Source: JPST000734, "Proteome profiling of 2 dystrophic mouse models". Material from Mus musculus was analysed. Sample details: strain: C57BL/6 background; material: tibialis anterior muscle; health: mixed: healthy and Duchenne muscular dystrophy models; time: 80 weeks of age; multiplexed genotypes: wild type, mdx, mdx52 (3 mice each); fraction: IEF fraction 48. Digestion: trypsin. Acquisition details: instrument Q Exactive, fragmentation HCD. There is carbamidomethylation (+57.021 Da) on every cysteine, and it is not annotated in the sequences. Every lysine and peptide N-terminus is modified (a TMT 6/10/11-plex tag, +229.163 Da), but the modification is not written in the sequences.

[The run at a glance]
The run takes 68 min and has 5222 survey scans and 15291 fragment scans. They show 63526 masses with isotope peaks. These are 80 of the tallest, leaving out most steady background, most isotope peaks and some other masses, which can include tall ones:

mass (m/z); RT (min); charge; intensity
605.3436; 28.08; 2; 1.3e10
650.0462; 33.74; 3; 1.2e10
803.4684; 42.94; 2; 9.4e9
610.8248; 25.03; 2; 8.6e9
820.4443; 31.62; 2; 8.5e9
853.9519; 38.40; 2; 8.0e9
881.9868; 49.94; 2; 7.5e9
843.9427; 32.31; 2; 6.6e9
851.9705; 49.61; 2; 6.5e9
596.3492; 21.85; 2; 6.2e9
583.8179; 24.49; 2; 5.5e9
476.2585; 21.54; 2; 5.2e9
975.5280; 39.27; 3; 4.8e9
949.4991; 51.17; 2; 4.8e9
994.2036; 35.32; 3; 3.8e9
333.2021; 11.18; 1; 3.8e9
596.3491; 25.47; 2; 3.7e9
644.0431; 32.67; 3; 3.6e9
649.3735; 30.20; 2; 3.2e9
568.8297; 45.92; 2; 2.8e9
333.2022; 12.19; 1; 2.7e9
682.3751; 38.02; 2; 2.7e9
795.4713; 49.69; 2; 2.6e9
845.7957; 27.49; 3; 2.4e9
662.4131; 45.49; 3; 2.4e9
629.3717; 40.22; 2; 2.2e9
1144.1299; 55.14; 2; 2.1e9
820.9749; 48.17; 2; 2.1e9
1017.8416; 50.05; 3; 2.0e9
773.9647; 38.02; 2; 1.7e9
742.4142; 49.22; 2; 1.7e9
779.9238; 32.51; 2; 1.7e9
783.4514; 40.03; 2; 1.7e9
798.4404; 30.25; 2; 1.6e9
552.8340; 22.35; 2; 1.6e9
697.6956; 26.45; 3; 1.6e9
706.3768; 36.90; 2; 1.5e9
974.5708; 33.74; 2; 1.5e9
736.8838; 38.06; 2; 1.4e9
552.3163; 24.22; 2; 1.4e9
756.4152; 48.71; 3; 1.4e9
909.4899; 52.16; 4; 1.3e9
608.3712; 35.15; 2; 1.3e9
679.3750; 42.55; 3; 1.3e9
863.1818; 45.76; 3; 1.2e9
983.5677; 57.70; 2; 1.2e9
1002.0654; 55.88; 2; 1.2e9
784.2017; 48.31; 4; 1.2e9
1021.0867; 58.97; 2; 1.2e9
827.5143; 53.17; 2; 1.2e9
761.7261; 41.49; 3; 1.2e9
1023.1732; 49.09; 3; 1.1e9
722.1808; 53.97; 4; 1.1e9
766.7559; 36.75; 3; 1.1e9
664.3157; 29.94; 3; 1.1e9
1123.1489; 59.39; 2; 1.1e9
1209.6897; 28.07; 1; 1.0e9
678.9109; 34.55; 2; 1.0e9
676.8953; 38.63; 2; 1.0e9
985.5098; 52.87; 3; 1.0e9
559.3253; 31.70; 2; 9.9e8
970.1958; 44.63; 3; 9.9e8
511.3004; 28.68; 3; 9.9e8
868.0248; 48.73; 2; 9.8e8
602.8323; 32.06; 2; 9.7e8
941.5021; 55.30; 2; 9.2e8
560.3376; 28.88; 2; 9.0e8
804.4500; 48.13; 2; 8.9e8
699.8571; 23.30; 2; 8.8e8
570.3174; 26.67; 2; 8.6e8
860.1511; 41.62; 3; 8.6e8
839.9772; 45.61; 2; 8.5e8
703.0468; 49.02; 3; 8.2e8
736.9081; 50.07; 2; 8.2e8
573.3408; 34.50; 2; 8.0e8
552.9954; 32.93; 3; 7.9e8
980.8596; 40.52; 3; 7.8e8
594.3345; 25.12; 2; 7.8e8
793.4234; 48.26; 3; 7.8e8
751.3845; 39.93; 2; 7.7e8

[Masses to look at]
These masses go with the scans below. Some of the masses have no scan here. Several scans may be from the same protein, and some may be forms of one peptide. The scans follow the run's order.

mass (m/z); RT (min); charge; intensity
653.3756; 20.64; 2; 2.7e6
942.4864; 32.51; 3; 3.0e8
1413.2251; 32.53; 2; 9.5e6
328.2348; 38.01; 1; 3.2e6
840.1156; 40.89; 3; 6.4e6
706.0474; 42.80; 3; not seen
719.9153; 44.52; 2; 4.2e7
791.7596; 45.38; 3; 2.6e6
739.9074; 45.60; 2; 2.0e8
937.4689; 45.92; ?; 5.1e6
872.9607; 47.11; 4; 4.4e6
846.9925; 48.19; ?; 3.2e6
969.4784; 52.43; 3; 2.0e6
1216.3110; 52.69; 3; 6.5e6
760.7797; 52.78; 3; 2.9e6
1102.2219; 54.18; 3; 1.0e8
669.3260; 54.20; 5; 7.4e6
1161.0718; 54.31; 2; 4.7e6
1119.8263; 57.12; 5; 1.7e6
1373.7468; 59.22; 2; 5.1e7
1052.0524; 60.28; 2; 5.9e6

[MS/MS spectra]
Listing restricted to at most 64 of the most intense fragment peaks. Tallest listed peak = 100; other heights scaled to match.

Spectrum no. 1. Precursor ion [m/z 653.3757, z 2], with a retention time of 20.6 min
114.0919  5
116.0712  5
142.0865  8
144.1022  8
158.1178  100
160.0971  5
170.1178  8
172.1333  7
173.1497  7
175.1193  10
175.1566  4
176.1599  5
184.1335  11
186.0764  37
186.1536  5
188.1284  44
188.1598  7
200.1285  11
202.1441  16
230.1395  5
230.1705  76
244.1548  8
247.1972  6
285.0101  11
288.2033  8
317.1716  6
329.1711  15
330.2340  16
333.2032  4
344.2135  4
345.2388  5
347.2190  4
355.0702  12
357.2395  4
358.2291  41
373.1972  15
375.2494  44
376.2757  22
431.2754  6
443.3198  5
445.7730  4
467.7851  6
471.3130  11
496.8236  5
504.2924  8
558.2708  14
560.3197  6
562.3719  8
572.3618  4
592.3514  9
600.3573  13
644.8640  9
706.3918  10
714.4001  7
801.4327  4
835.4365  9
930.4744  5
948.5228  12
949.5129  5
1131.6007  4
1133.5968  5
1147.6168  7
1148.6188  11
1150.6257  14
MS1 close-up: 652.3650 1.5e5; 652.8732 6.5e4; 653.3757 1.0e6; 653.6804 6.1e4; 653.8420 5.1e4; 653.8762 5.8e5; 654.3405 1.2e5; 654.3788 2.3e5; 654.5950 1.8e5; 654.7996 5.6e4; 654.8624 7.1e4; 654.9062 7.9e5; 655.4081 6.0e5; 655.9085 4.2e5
Rank 1: QLENSEK - 99%
Peaks accounted for:
- 230.17: intact tag
- 330.23: a1
- 358.23: b1
- 376.28: y1
- 443.32: a2
- 471.31: b2
- 572.36: a3
- 592.35: y3
- 600.36: b3
- 644.86: prec-NH3^2
- 706.39: y4
- 714.40: b4
- 801.43: b5
- 835.44: y5
- 930.47: b6
- 948.52: y6

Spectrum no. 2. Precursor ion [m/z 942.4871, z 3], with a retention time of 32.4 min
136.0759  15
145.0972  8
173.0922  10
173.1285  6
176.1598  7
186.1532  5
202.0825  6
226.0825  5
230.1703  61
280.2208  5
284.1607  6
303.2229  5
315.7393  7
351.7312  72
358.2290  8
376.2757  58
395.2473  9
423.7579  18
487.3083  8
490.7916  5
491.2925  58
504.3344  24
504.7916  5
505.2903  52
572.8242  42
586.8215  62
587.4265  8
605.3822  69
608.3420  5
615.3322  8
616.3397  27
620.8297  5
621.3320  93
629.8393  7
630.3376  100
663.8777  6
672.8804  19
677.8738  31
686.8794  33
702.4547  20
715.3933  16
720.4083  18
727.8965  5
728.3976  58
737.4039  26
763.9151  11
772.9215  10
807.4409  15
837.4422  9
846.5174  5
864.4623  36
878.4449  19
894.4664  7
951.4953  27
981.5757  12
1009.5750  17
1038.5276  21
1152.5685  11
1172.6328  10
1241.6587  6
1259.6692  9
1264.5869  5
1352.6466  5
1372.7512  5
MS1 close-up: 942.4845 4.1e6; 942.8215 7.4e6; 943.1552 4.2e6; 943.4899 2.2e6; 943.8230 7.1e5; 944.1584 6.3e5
Rank 1: KDSGYYSLTAENSSGSDTQK - 99%
Peaks accounted for:
- 136.08: imm Y
- 145.10: internal TA-CO
- 173.09: internal TA
- 202.08: internal NS
- 230.17: intact tag
- 351.73: b2^2
- 376.28: y1
- 395.25: b3^2
- 423.76: b4^2
- 487.31: y2-NH3
- 504.33: y2
- 505.29: b5^2
- 586.82: b6^2
- 587.43: b1
- 605.38: y3
- 621.33: b7-H2O^2
- 630.34: b7^2
- 677.87: b8-H2O^2
- 686.88: b8^2
- 702.45: b2
- 720.41: y4
- 728.40: b9-H2O^2
- 737.40: b9^2
- 763.92: b10-H2O^2
- 772.92: b10^2
- 807.44: y5
- 837.44: b11^2
- 864.46: y6
- 894.47: b12^2
- 951.50: y7
- 981.58: a5
- 1009.58: b5
- 1038.53: y8
- 1152.57: y9
- 1172.63: b6
- 1241.66: b7-H2O
- 1259.67: b7
- 1264.59: y10-NH3
- 1352.65: y11
- 1372.75: b8

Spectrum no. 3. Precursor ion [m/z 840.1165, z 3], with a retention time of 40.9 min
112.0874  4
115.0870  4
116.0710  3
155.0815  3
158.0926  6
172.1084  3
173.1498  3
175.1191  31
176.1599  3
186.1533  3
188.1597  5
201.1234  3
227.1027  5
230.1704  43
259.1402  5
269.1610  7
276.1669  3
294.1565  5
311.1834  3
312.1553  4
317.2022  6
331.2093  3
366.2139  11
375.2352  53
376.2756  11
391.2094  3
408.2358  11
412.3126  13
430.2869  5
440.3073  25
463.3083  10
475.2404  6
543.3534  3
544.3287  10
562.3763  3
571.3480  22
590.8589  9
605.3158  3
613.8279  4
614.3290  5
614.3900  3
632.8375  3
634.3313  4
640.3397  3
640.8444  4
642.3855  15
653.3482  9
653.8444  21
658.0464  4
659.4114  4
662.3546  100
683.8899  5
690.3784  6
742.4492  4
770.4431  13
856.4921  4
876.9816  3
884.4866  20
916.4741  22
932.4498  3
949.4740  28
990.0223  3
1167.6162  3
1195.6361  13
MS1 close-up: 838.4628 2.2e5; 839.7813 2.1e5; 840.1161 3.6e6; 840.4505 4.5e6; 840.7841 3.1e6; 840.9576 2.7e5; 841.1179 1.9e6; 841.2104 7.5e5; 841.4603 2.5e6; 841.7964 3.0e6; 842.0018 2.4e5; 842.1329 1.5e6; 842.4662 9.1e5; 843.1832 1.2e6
Rank 1: PIMAQNPVDPPGRPEVTDVTR - 99%
Peaks accounted for:
- 112.09: imm R-NH3
- 155.08: internal PG
- 158.09: y1-NH3
- 175.12: y1
- 201.12: internal VT
- 227.10: internal PE
- 230.17: intact tag
- 259.14: y2-NH3
- 276.17: y2
- 311.18: internal PGR
- 312.16: internal PVD
- 375.24: y3
- 408.24: internal PPGR
- 412.31: a2
- 440.31: b2
- 543.35: a3
- 571.35: b3
- 605.32: y11-NH3^2
- 613.83: y11^2
- 614.33: y11^2+i
- 614.39: a4
- 634.33: internal PPGRPE
- 642.39: b4
- 653.35: y12-H2O^2
- 653.84: y12-NH3^2
- 662.35: y12^2
- 690.38: y6
- 742.45: a5
- 770.44: b5
- 856.49: a6
- 884.49: b6
- 916.47: y8
- 1195.64: b9

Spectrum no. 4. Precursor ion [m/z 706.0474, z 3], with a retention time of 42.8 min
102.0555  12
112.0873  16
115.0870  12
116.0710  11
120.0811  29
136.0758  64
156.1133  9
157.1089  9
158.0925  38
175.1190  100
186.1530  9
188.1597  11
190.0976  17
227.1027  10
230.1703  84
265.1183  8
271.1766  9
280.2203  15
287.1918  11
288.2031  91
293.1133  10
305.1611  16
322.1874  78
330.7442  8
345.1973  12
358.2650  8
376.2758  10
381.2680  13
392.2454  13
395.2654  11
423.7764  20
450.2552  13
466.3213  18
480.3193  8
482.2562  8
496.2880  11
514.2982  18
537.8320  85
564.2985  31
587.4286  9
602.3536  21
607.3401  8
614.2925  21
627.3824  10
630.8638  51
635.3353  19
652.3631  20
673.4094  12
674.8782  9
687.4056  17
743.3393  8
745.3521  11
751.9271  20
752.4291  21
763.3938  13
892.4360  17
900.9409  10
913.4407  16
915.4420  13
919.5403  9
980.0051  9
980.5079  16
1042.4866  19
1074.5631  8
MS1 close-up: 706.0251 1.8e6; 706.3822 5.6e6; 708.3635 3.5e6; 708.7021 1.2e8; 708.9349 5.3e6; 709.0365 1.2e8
Rank 1: KTTGLDEGLEYEFR - 99%
Peaks accounted for:
- 102.06: imm E
- 112.09: imm R-NH3
- 120.08: imm F
- 136.08: imm Y
- 157.11: y1-H2O
- 158.09: y1-NH3
- 175.12: y1
- 230.17: intact tag
- 265.12: internal EY-CO
- 293.11: internal EY
- 305.16: y2-NH3
- 322.19: y2
- 395.27: b3^2
- 423.78: b4^2
- 480.32: b5^2
- 537.83: b6^2
- 587.43: b1
- 602.35: b7^2
- 614.29: y4
- 630.86: b8^2
- 687.41: b9^2
- 743.34: y5
- 751.93: b10^2
- 752.43: b10^2+i
- 913.44: y7
- 1042.49: y8

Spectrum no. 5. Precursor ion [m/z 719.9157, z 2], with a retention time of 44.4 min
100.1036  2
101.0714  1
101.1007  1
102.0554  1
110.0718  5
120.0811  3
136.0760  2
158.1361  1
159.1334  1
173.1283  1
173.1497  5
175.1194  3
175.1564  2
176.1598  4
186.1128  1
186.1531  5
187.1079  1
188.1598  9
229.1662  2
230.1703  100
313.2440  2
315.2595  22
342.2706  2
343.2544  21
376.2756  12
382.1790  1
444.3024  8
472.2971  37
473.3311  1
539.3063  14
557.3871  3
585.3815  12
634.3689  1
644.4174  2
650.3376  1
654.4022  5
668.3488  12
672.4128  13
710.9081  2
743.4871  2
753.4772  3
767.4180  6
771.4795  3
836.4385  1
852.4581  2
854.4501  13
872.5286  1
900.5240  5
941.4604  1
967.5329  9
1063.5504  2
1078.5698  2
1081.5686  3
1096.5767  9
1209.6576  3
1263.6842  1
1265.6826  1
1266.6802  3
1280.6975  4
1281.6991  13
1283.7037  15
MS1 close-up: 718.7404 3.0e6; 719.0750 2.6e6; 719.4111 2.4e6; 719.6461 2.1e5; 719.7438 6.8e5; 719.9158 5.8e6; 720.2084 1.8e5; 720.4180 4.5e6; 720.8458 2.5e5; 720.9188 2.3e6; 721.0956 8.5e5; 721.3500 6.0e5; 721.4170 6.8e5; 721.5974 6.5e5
Rank 1: IELSVEM[+31.9898]K - 90%
Peaks accounted for:
- 102.06: imm E
- 187.11: internal SV
- 230.17: intact tag
- 315.26: a1
- 343.25: b1
- 376.28: y1
- 444.30: a2
- 472.30: b2
- 539.31: y2
- 557.39: a3
- 585.38: b3
- 644.42: a4
- 650.34: y3-H2O
- 654.40: b4-H2O
- 668.35: y3
- 672.41: b4
- 710.91: prec-H2O^2
- 743.49: a5
- 753.48: b5-H2O
- 767.42: y4
- 771.48: b5
- 836.44: y5-H2O
- 854.45: y5
- 872.53: a6
- 900.52: b6
- 967.53: y6
- 1063.55: b7
- 1078.57: y7-H2O
- 1096.58: y7

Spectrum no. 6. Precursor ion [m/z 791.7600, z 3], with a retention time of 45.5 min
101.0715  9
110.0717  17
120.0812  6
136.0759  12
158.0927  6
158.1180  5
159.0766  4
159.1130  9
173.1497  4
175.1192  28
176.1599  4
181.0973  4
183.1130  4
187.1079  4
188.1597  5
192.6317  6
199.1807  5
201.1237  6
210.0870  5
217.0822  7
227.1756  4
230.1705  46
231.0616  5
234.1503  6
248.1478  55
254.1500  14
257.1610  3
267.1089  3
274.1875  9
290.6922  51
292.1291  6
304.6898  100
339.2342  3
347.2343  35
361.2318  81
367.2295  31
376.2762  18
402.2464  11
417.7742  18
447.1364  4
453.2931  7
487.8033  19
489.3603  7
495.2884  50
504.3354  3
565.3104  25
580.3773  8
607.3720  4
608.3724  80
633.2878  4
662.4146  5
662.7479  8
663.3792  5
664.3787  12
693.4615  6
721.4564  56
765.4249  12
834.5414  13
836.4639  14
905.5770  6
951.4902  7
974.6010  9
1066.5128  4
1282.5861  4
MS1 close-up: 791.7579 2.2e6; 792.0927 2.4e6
Rank 1: HQLIIASVTDDDATVYQVR - 99%
Peaks accounted for:
- 101.07: imm Q
- 110.07: imm H
- 136.08: imm Y
- 158.09: y1-NH3
- 159.08: internal AS
- 159.11: internal SV-CO
- 175.12: y1
- 183.11: internal VT-H2O
- 187.11: internal SV
- 199.18: internal LI-CO
- 201.12: internal VT
- 217.08: internal TD
- 227.18: internal LI
- 230.17: intact tag
- 231.06: internal DD
- 248.15: b2^2
- 257.16: y2-NH3
- 274.19: y2
- 292.13: internal YQ
- 304.69: b3^2
- 339.23: a1
- 361.23: b4^2
- 367.23: b1
- 402.25: y3
- 417.77: b5^2
- 447.14: internal TDDD
- 453.29: b6^2
- 487.80: b7-H2O^2
- 495.29: b2
- 565.31: y4
- 580.38: a3
- 608.37: b3
- 633.29: y11-NH3^2
- 664.38: y5
- 693.46: a4
- 721.46: b4
- 765.42: y6
- 834.54: b5
- 836.46: y7
- 905.58: b6
- 951.49: y8
- 974.60: b7-H2O
- 1066.51: y9
- 1282.59: y11

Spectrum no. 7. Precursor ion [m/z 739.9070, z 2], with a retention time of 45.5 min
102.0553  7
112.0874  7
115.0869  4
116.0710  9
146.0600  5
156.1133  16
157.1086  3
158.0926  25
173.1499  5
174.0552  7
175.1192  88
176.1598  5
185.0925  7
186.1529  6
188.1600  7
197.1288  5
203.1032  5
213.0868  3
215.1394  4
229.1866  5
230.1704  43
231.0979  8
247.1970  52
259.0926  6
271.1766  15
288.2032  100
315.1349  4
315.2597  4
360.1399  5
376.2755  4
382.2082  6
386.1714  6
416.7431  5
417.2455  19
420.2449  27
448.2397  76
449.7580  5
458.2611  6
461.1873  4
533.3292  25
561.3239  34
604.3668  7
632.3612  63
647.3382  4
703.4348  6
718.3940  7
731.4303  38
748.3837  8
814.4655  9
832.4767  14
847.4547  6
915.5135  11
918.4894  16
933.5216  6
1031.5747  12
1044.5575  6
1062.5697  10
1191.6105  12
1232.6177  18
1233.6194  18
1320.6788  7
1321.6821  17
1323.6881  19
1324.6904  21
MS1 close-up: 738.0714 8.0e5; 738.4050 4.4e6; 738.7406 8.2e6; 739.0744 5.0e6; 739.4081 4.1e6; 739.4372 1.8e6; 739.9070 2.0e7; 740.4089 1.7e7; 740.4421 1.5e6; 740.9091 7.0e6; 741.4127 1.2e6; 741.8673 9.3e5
Rank 1: W[+31.9898]IAVTTEEIR - 90%
Peaks accounted for:
- 102.06: imm E
- 112.09: imm R-NH3
- 157.11: y1-H2O
- 158.09: y1-NH3
- 175.12: y1
- 185.09: internal TT-H2O
- 203.10: internal TT
- 213.09: internal TE-H2O
- 230.17: intact tag
- 231.10: internal TE
- 259.09: internal EE
- 271.18: y2-NH3
- 288.20: y2
- 360.14: internal TEE
- 417.25: y3
- 420.24: a1
- 448.24: b1
- 461.19: internal TTEE
- 533.33: a2
- 561.32: b2
- 604.37: a3
- 632.36: b3
- 647.34: y5
- 703.43: a4
- 731.43: b4
- 748.38: y6
- 814.47: b5-H2O
- 832.48: b5
- 847.45: y7
- 915.51: b6-H2O
- 918.49: y8
- 933.52: b6
- 1031.57: y9
- 1044.56: b7-H2O
- 1062.57: b7
- 1191.61: b8

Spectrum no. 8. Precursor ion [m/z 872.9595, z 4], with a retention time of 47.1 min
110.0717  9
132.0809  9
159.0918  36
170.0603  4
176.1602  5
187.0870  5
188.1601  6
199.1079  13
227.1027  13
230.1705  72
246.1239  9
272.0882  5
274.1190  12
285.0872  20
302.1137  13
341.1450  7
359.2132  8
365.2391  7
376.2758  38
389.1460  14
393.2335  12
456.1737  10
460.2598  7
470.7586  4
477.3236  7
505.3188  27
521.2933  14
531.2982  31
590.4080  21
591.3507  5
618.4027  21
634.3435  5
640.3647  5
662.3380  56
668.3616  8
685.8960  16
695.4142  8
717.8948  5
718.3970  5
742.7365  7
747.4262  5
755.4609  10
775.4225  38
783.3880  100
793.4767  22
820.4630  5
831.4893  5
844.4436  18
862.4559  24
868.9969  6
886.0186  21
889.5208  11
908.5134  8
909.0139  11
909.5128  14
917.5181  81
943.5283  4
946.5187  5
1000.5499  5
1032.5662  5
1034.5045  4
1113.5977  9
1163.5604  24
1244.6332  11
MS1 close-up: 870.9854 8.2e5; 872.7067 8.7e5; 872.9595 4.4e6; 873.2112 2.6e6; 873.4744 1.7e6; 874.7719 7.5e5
Rank 1: ETAMLSWDVPENDGGAPVKNYHIEK picked at isotope +1 - 99%
Peaks accounted for:
- 110.07: imm H
- 159.09: imm W
- 199.11: internal PE-CO
- 227.10: internal PE
- 230.17: intact tag
- 246.12: internal SW-CO
- 274.12: internal SW
- 302.11: internal WD
- 341.15: internal PEN
- 359.21: b1
- 376.28: y1
- 389.15: internal SWD
- 456.17: internal PEND
- 460.26: b2
- 505.32: y2
- 531.30: b3
- 618.40: y3
- 634.34: a4
- 662.34: b4
- 695.41: y7^2
- 742.74: y16^3
- 747.43: a5
- 755.46: y4
- 775.42: b5
- 793.48: y9^2
- 831.49: internal PVKNY
- 844.44: b6-H2O
- 862.46: b6
- 886.02: y12^2
- 943.53: y13^2
- 1000.55: y14^2
- 1032.57: y6
- 1113.60: y16^2
- 1163.56: b8

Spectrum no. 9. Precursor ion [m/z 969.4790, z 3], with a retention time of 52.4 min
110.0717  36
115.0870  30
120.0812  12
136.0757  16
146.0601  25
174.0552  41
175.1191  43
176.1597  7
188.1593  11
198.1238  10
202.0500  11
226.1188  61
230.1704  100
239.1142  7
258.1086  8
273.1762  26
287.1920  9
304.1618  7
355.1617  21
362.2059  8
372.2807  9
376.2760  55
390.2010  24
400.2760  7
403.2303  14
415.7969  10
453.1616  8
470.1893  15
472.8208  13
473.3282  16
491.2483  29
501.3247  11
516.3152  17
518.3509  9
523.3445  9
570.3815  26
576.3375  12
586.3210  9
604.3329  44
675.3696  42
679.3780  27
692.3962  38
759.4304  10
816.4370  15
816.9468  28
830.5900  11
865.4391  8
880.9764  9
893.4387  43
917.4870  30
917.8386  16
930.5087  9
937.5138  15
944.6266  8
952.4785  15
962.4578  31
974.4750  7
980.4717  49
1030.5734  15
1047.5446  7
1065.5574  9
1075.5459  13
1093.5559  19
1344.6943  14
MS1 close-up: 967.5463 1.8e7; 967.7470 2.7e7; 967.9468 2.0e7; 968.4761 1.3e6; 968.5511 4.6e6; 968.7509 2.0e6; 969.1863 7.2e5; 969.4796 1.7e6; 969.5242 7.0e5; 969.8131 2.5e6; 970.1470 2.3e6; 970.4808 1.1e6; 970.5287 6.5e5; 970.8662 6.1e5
Rank 1: CTLAW[+31.9898]SLPQEDGGAEITHYIVER - 90%
Peaks accounted for:
- 110.07: imm H
- 136.08: imm Y
- 175.12: y1
- 198.12: internal PQ-CO
- 226.12: internal PQ
- 230.17: intact tag
- 239.11: internal TH
- 258.11: internal QE
- 304.16: y2
- 355.16: internal PQE
- 362.21: a1
- 390.20: b1
- 403.23: y3
- 470.19: internal PQED
- 491.25: b2
- 516.32: y4
- 576.34: a3
- 586.32: b3-H2O
- 604.33: b3
- 675.37: b4
- 679.38: y5
- 816.44: y6
- 865.44: a5
- 893.44: b5
- 917.49: y7
- 952.48: a6
- 962.46: b6-H2O
- 980.47: b6
- 1030.57: y8
- 1065.56: a7
- 1075.55: b7-H2O
- 1093.56: b7
- 1344.69: y12

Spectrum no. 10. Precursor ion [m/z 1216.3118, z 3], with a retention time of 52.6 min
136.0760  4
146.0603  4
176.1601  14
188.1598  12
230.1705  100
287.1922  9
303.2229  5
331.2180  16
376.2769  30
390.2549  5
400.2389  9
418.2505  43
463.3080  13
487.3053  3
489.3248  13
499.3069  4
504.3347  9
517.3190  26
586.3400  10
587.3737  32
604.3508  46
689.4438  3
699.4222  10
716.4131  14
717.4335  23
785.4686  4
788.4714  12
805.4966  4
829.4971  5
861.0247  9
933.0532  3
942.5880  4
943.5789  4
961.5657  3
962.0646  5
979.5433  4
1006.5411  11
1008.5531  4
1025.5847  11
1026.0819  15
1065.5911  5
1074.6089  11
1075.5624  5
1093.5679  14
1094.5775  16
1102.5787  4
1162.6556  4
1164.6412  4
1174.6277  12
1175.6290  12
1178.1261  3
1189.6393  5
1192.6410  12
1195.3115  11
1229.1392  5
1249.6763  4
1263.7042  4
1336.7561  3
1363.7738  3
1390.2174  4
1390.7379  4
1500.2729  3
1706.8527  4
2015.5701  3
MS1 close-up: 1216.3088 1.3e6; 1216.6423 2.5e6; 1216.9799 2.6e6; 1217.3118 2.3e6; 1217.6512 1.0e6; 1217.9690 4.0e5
Rank 1: TSVSLAW[+31.9898]SVPEDEGGSKVTGYLIEM[+15.9949]QK - 35%
Peaks accounted for:
- 136.08: imm Y
- 230.17: intact tag
- 303.22: a1
- 331.22: b1
- 376.28: y1
- 390.25: a2
- 400.24: b2-H2O
- 418.25: b2
- 487.31: y2-NH3
- 489.32: a3
- 499.31: b3-H2O
- 504.33: y2
- 517.32: b3
- 586.34: b4-H2O
- 587.37: y3-CH4SO
- 604.35: b4
- 689.44: a5
- 699.42: b5-H2O
- 716.41: y4-CH4SO
- 717.43: b5
- 788.47: b6
- 829.50: y5-CH4SO
- 942.59: y6-CH4SO
- 1006.54: b7
- 1075.56: b8-H2O
- 1093.57: b8
- 1094.58: b8+i
- 1164.64: a9
- 1174.63: b9-H2O
- 1175.63: b9-H2O+i
- 1192.64: b9

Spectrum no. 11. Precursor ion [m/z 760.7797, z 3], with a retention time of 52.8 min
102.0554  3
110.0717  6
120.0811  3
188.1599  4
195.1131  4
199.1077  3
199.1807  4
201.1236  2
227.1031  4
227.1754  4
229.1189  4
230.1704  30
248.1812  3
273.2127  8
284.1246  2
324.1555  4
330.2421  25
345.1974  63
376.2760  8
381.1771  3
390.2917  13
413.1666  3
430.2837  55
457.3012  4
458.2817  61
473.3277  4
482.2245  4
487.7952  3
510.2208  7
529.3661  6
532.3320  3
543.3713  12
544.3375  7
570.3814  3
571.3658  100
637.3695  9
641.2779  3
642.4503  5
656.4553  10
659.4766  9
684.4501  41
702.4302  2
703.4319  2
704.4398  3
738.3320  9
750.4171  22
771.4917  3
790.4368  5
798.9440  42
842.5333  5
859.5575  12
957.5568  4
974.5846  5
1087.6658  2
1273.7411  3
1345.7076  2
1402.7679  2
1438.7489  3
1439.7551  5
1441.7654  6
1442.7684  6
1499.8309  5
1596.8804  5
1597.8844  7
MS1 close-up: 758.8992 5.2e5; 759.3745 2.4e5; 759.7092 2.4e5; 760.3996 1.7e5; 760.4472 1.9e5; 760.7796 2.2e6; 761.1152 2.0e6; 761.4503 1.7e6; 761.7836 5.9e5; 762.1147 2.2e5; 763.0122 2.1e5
Rank 1: DILIPPEGELDAELR[+14.0157]K - 90%
Peaks accounted for:
- 102.06: imm E
- 195.11: internal PP
- 199.11: internal PE-CO
- 199.18: internal IL-CO
- 201.12: internal LD-CO
- 227.10: internal PE
- 227.18: internal IL
- 229.12: internal LD
- 230.17: intact tag
- 284.12: internal PEG
- 324.16: internal PPE
- 330.24: y3^2
- 345.20: b1
- 376.28: y1
- 381.18: internal PPEG
- 413.17: internal PEGE
- 430.28: y5^2
- 458.28: b2
- 487.80: y6^2
- 510.22: internal PPEGE
- 529.37: y2-NH3
- 543.37: a3
- 544.34: y7^2
- 571.37: b3
- 637.37: y9^2
- 641.28: internal PEGELD
- 642.45: y3-NH3
- 656.46: a4
- 659.48: y3
- 684.45: b4
- 750.42: y11^2
- 771.49: y4-NH3
- 790.44: y12-NH3^2
- 798.94: y12^2
- 842.53: y5-NH3
- 859.56: y5
- 957.56: y6-NH3
- 974.58: y6
- 1087.67: y7
- 1273.74: y9
- 1402.77: y10
- 1499.83: y11
- 1596.88: y12
- 1597.88: y12+i

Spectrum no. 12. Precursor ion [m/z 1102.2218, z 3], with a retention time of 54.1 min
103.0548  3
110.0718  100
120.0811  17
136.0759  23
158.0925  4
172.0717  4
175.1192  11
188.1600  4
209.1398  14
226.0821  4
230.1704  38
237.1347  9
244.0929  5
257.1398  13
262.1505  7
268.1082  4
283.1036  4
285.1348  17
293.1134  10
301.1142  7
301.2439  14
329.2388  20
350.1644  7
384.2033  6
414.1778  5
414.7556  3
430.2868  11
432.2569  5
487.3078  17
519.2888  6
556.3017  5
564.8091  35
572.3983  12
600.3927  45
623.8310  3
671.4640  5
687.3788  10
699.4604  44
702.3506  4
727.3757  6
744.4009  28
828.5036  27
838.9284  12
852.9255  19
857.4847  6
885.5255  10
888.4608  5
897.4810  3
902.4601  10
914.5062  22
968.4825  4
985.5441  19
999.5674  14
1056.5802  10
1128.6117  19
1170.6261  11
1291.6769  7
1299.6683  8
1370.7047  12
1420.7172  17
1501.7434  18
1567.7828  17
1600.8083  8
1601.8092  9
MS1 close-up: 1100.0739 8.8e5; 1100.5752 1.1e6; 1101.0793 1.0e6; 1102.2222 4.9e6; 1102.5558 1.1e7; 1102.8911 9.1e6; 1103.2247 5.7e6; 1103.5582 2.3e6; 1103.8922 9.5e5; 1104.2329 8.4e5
Rank 1: VTGLVEGNEYEFHVMAENAAGIGPASGISR - 99%
Peaks accounted for:
- 110.07: imm H
- 120.08: imm F
- 136.08: imm Y
- 158.09: y1-NH3
- 172.07: internal GN
- 175.12: y1
- 209.14: internal HV-CO
- 226.08: internal NE-H2O
- 230.17: intact tag
- 237.13: internal HV
- 244.09: internal NE
- 257.14: internal FH-CO
- 262.15: y2
- 283.10: internal EGN-H2O
- 285.13: internal FH
- 293.11: internal EY
- 301.11: internal EGN
- 301.24: a1
- 329.24: b1
- 384.20: internal FHV
- 414.18: internal EFH
- 430.29: b2
- 432.26: y4
- 487.31: b3
- 519.29: y5
- 572.40: a4
- 600.39: b4
- 671.46: a5
- 687.38: y7
- 699.46: b5
- 727.38: y8-NH3
- 744.40: y8
- 828.50: b6
- 852.93: b13^2
- 857.48: y9
- 885.53: b7
- 897.48: y10-NH3
- 902.46: b14^2
- 914.51: y10
- 985.54: y11
- 999.57: b8
- 1056.58: y12
- 1128.61: b9
- 1170.63: y13
- 1291.68: b10
- 1299.67: y14
- 1370.70: y15
- 1420.72: b11
- 1501.74: y16
- 1567.78: b12
- 1600.81: y17
- 1601.81: y17+i

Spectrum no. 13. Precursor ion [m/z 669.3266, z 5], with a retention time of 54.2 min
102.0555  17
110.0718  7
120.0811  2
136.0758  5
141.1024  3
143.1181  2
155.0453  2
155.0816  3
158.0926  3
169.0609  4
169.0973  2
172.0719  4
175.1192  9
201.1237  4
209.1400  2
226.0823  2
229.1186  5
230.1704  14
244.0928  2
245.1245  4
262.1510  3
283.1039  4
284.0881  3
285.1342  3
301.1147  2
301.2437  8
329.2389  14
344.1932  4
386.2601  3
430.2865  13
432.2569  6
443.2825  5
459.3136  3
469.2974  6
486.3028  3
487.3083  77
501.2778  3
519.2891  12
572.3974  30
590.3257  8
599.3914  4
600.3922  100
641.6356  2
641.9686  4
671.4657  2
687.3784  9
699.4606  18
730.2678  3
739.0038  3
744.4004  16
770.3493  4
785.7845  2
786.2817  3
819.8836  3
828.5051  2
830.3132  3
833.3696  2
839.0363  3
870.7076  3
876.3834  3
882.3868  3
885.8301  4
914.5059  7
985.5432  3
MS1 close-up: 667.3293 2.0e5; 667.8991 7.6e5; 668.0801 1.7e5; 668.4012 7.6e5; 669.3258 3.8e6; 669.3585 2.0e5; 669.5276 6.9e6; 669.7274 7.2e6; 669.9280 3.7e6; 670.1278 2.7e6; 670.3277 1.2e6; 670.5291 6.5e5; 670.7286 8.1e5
Relative to scan 12, the neutral mass is about 37.95 Da heavier. Shared peaks include scan 12's y1, y2, y4, y5, y7, y8, y10 and y11.
Rank 1: VTGLVEGNEYEFHVMAENAAGIGPASGISR and a calcium ion in place of two protons (+37.947 Da), position not fixed by the fragments - 90%
Peaks accounted for:
- 102.06: imm E
- 110.07: imm H
- 120.08: imm F
- 136.08: imm Y
- 141.10: internal PA-CO
- 155.08: internal GP
- 158.09: y1-NH3
- 169.10: internal PA
- 172.07: internal GN
- 175.12: y1
- 201.12: internal IS
- 226.08: internal NE-H2O
- 229.12: internal VE
- 230.17: intact tag
- 244.09: internal NE
- 245.12: y2-NH3
- 262.15: y2
- 283.10: internal EGN-H2O
- 285.13: internal FH
- 301.11: internal EGN
- 301.24: a1
- 329.24: b1
- 344.19: y7^2
- 430.29: b2
- 432.26: y4
- 459.31: a3
- 469.30: b3-H2O
- 487.31: b3
- 501.28: y5-H2O
- 519.29: y5
- 572.40: a4
- 590.33: y6
- 600.39: b4
- 641.64: y19^3
- 641.97: y19^3+i
- 671.47: a5
- 687.38: y7
- 699.46: b5
- 739.00: y21^3
- 744.40: y8
- 770.35: y16^2
- 819.88: y17^2
- 828.51: b6
- 839.04: y24^3
- 914.51: y10
- 985.54: y11

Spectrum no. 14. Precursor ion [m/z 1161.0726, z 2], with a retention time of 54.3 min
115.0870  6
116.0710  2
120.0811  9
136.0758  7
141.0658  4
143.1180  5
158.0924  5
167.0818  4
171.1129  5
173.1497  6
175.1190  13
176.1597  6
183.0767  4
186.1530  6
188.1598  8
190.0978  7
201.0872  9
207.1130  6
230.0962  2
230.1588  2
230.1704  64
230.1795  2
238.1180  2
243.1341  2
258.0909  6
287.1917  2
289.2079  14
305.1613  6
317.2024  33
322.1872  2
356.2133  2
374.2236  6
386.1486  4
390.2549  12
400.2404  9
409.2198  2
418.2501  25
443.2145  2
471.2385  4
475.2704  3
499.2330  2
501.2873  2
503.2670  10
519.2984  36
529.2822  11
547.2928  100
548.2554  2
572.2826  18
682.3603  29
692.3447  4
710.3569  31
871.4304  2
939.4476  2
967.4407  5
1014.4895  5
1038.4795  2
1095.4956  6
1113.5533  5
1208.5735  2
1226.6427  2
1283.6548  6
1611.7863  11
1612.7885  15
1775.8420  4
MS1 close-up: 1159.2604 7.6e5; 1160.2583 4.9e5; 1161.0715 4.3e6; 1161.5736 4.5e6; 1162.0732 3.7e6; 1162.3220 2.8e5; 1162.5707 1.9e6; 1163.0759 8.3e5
Rank 1: STEYPCAGLVE[+14.0157]GLEYSFR - 85%
Peaks accounted for:
- 120.08: imm F
- 136.08: imm Y
- 143.12: internal GL-CO
- 158.09: y1-NH3
- 171.11: internal GL
- 175.12: y1
- 183.08: internal E[+14.0157]G-H2O
- 201.09: internal E[+14.0157]G
- 230.10: internal PC-CO
- 230.17: intact tag
- 243.13: internal VE[+14.0157]
- 258.09: internal PC
- 289.21: a1
- 305.16: y2-NH3
- 317.20: b1
- 322.19: y2
- 386.15: internal PCAG
- 390.25: a2
- 400.24: b2-H2O
- 409.22: y3
- 418.25: b2
- 443.21: internal E[+14.0157]GLE
- 499.23: internal PCAGL
- 519.30: a3
- 529.28: b3-H2O
- 547.29: b3
- 572.28: y4
- 682.36: a4
- 692.34: b4-H2O
- 710.36: b4
- 871.43: y7
- 939.45: a6
- 967.44: b6
- 1014.49: y8
- 1038.48: b7
- 1095.50: b8
- 1113.55: y9
- 1208.57: b9
- 1226.64: y10
- 1283.65: y11
- 1611.79: y14
- 1612.79: y14+i

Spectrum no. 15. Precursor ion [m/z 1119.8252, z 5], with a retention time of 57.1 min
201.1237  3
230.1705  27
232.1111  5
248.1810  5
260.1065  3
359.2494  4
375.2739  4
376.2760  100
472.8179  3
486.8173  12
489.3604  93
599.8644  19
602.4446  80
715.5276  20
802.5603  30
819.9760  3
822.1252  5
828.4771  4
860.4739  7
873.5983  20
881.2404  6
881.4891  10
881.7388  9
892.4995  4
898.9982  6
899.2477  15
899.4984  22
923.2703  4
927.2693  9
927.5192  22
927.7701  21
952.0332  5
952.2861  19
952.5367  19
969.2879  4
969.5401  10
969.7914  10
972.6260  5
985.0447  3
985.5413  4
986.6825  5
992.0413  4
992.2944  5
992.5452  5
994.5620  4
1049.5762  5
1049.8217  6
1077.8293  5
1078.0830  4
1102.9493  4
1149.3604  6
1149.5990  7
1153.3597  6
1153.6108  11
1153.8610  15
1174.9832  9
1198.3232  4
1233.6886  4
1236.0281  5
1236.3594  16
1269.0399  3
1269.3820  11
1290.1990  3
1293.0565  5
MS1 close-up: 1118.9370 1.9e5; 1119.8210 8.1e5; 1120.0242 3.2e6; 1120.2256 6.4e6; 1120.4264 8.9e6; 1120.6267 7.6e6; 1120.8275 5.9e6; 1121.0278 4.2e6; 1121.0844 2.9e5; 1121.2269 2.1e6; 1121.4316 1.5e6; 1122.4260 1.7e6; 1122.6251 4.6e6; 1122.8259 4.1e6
Rank 1: AGISGKPEPTIEWYKDDKELQTNALVCVENSTDLASILIK picked at isotope +3 - 30%; or AGISGKPEPTIEWYKDDKELQTN[+0.9840]ALVCVENSTDLASILIK picked at isotope +2 - 25%; or AGISGKPEPTIEWYKDDKELQTNALVCVEN[+0.9840]STDLASILIK picked at isotope +2 - 25%; or AGISGKPEPTIEWYKDDKELQ[+0.9840]TNALVCVENSTDLASILIK picked at isotope +2 - 5%
Peaks accounted for (top candidate):
- 201.12: internal IS
- 230.17: intact tag
- 232.11: internal VC-CO
- 260.11: internal VC
- 359.25: y1-NH3
- 376.28: y1
- 486.82: b6^2
- 489.36: y2
- 599.86: b8^2
- 602.44: y3
- 715.53: y4
- 802.56: y5
- 819.98: b12^2
- 873.60: y6
- 972.63: b6
- 985.54: b14-H2O^2
- 986.68: y7

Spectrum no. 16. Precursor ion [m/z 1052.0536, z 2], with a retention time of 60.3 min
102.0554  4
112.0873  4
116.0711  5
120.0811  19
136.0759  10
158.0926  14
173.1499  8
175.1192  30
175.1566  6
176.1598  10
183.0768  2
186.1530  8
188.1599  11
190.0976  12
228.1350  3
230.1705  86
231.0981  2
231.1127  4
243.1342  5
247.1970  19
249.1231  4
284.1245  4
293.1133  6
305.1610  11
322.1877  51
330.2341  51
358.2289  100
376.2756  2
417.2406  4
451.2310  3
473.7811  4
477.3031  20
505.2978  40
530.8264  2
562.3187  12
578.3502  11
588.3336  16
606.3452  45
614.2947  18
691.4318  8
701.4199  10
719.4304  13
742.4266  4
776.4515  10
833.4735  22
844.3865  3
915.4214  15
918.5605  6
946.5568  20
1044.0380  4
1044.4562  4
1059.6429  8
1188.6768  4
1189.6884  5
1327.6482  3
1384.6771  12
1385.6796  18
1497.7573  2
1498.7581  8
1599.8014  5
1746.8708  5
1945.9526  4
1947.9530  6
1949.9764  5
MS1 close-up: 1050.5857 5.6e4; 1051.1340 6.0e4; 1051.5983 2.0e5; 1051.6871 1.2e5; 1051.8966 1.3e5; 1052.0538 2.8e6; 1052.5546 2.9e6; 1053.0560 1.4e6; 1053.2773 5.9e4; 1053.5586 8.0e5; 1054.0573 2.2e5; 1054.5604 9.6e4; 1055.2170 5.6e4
Rank 1: QFTIGGLLEATEYEFR - 99%
Peaks accounted for:
- 102.06: imm E
- 112.09: imm R-NH3
- 120.08: imm F
- 136.08: imm Y
- 158.09: y1-NH3
- 175.12: y1
- 228.14: internal IGG
- 230.17: intact tag
- 231.10: internal TE
- 231.11: internal FT-H2O
- 243.13: internal LE
- 249.12: internal FT
- 293.11: internal EY
- 305.16: y2-NH3
- 322.19: y2
- 330.23: a1
- 358.23: b1
- 451.23: y3
- 477.30: a2
- 505.30: b2
- 578.35: a3
- 588.33: b3-H2O
- 606.35: b3
- 614.29: y4
- 691.43: a4
- 701.42: b4-H2O
- 719.43: b4
- 776.45: b5
- 833.47: b6
- 844.39: y6
- 915.42: y7
- 918.56: a7
- 946.56: b7
- 1044.46: y8
- 1059.64: b8
- 1188.68: b9
- 1189.69: b9+i
- 1327.65: y11
- 1384.68: y12
- 1385.68: y12+i
- 1497.76: y13

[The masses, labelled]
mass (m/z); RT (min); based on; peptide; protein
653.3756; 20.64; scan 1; QLENSEK; Ttn
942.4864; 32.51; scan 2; KDSGYYSLTAENSSGSDTQK; Ttn
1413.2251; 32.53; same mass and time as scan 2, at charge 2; KDSGYYSLTAENSSGSDTQK; Ttn
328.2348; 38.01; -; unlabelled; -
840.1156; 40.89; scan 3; PIMAQNPVDPPGRPEVTDVTR; Ttn
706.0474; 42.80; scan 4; KTTGLDEGLEYEFR; Ttn
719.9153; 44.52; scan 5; IELSVEM[+31.9898]K; Ttn
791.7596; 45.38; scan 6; HQLIIASVTDDDATVYQVR; Ttn
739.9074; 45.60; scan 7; W[+31.9898]IAVTTEEIR; Ttn
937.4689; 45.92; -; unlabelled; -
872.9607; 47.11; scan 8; ETAMLSWDVPENDGGAPVKNYHIEK picked at isotope +1; Ttn
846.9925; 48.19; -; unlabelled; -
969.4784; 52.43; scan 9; CTLAW[+31.9898]SLPQEDGGAEITHYIVER; Ttn
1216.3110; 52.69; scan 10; TSVSLAW[+31.9898]SVPEDEGGSKVTGYLIEM[+15.9949]QK (only a guess); Ttn, if the peptide is right
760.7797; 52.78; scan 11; DILIPPEGELDAELR[+14.0157]K; Ttn
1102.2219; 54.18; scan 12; VTGLVEGNEYEFHVMAENAAGIGPASGISR; Ttn
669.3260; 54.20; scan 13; VTGLVEGNEYEFHVMAENAAGIGPASGISR with a calcium ion in place of two protons (+37.947 Da) (unlocalised); Ttn
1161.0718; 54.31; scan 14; STEYPCAGLVE[+14.0157]GLEYSFR; Ttn
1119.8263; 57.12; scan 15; AGISGKPEPTIEWYKDDKELQTNALVCVENSTDLASILIK picked at isotope +3 (uncertain); Ttn
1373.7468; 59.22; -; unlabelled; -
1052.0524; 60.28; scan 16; QFTIGGLLEATEYEFR; Ttn

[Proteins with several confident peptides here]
- Scans 1, 2, 3, 4, 5, 6, 7, 8, 9, 11, 12, 13, 14, 15 and 16: 14 peptides of Titin (Ttn, A2ASS6). These scans cover residues 20753-20772, 20937-20954, 21084-21091, 21475-21490, 26354-26367, 28081-28105, 28683-28722, 30003-30032, 30721-30741, 30946-30968, 32278-32293, 32660-32669, 32774-32792 and 33397-33403 of its 35213 residues. Scan 10 may belong here too.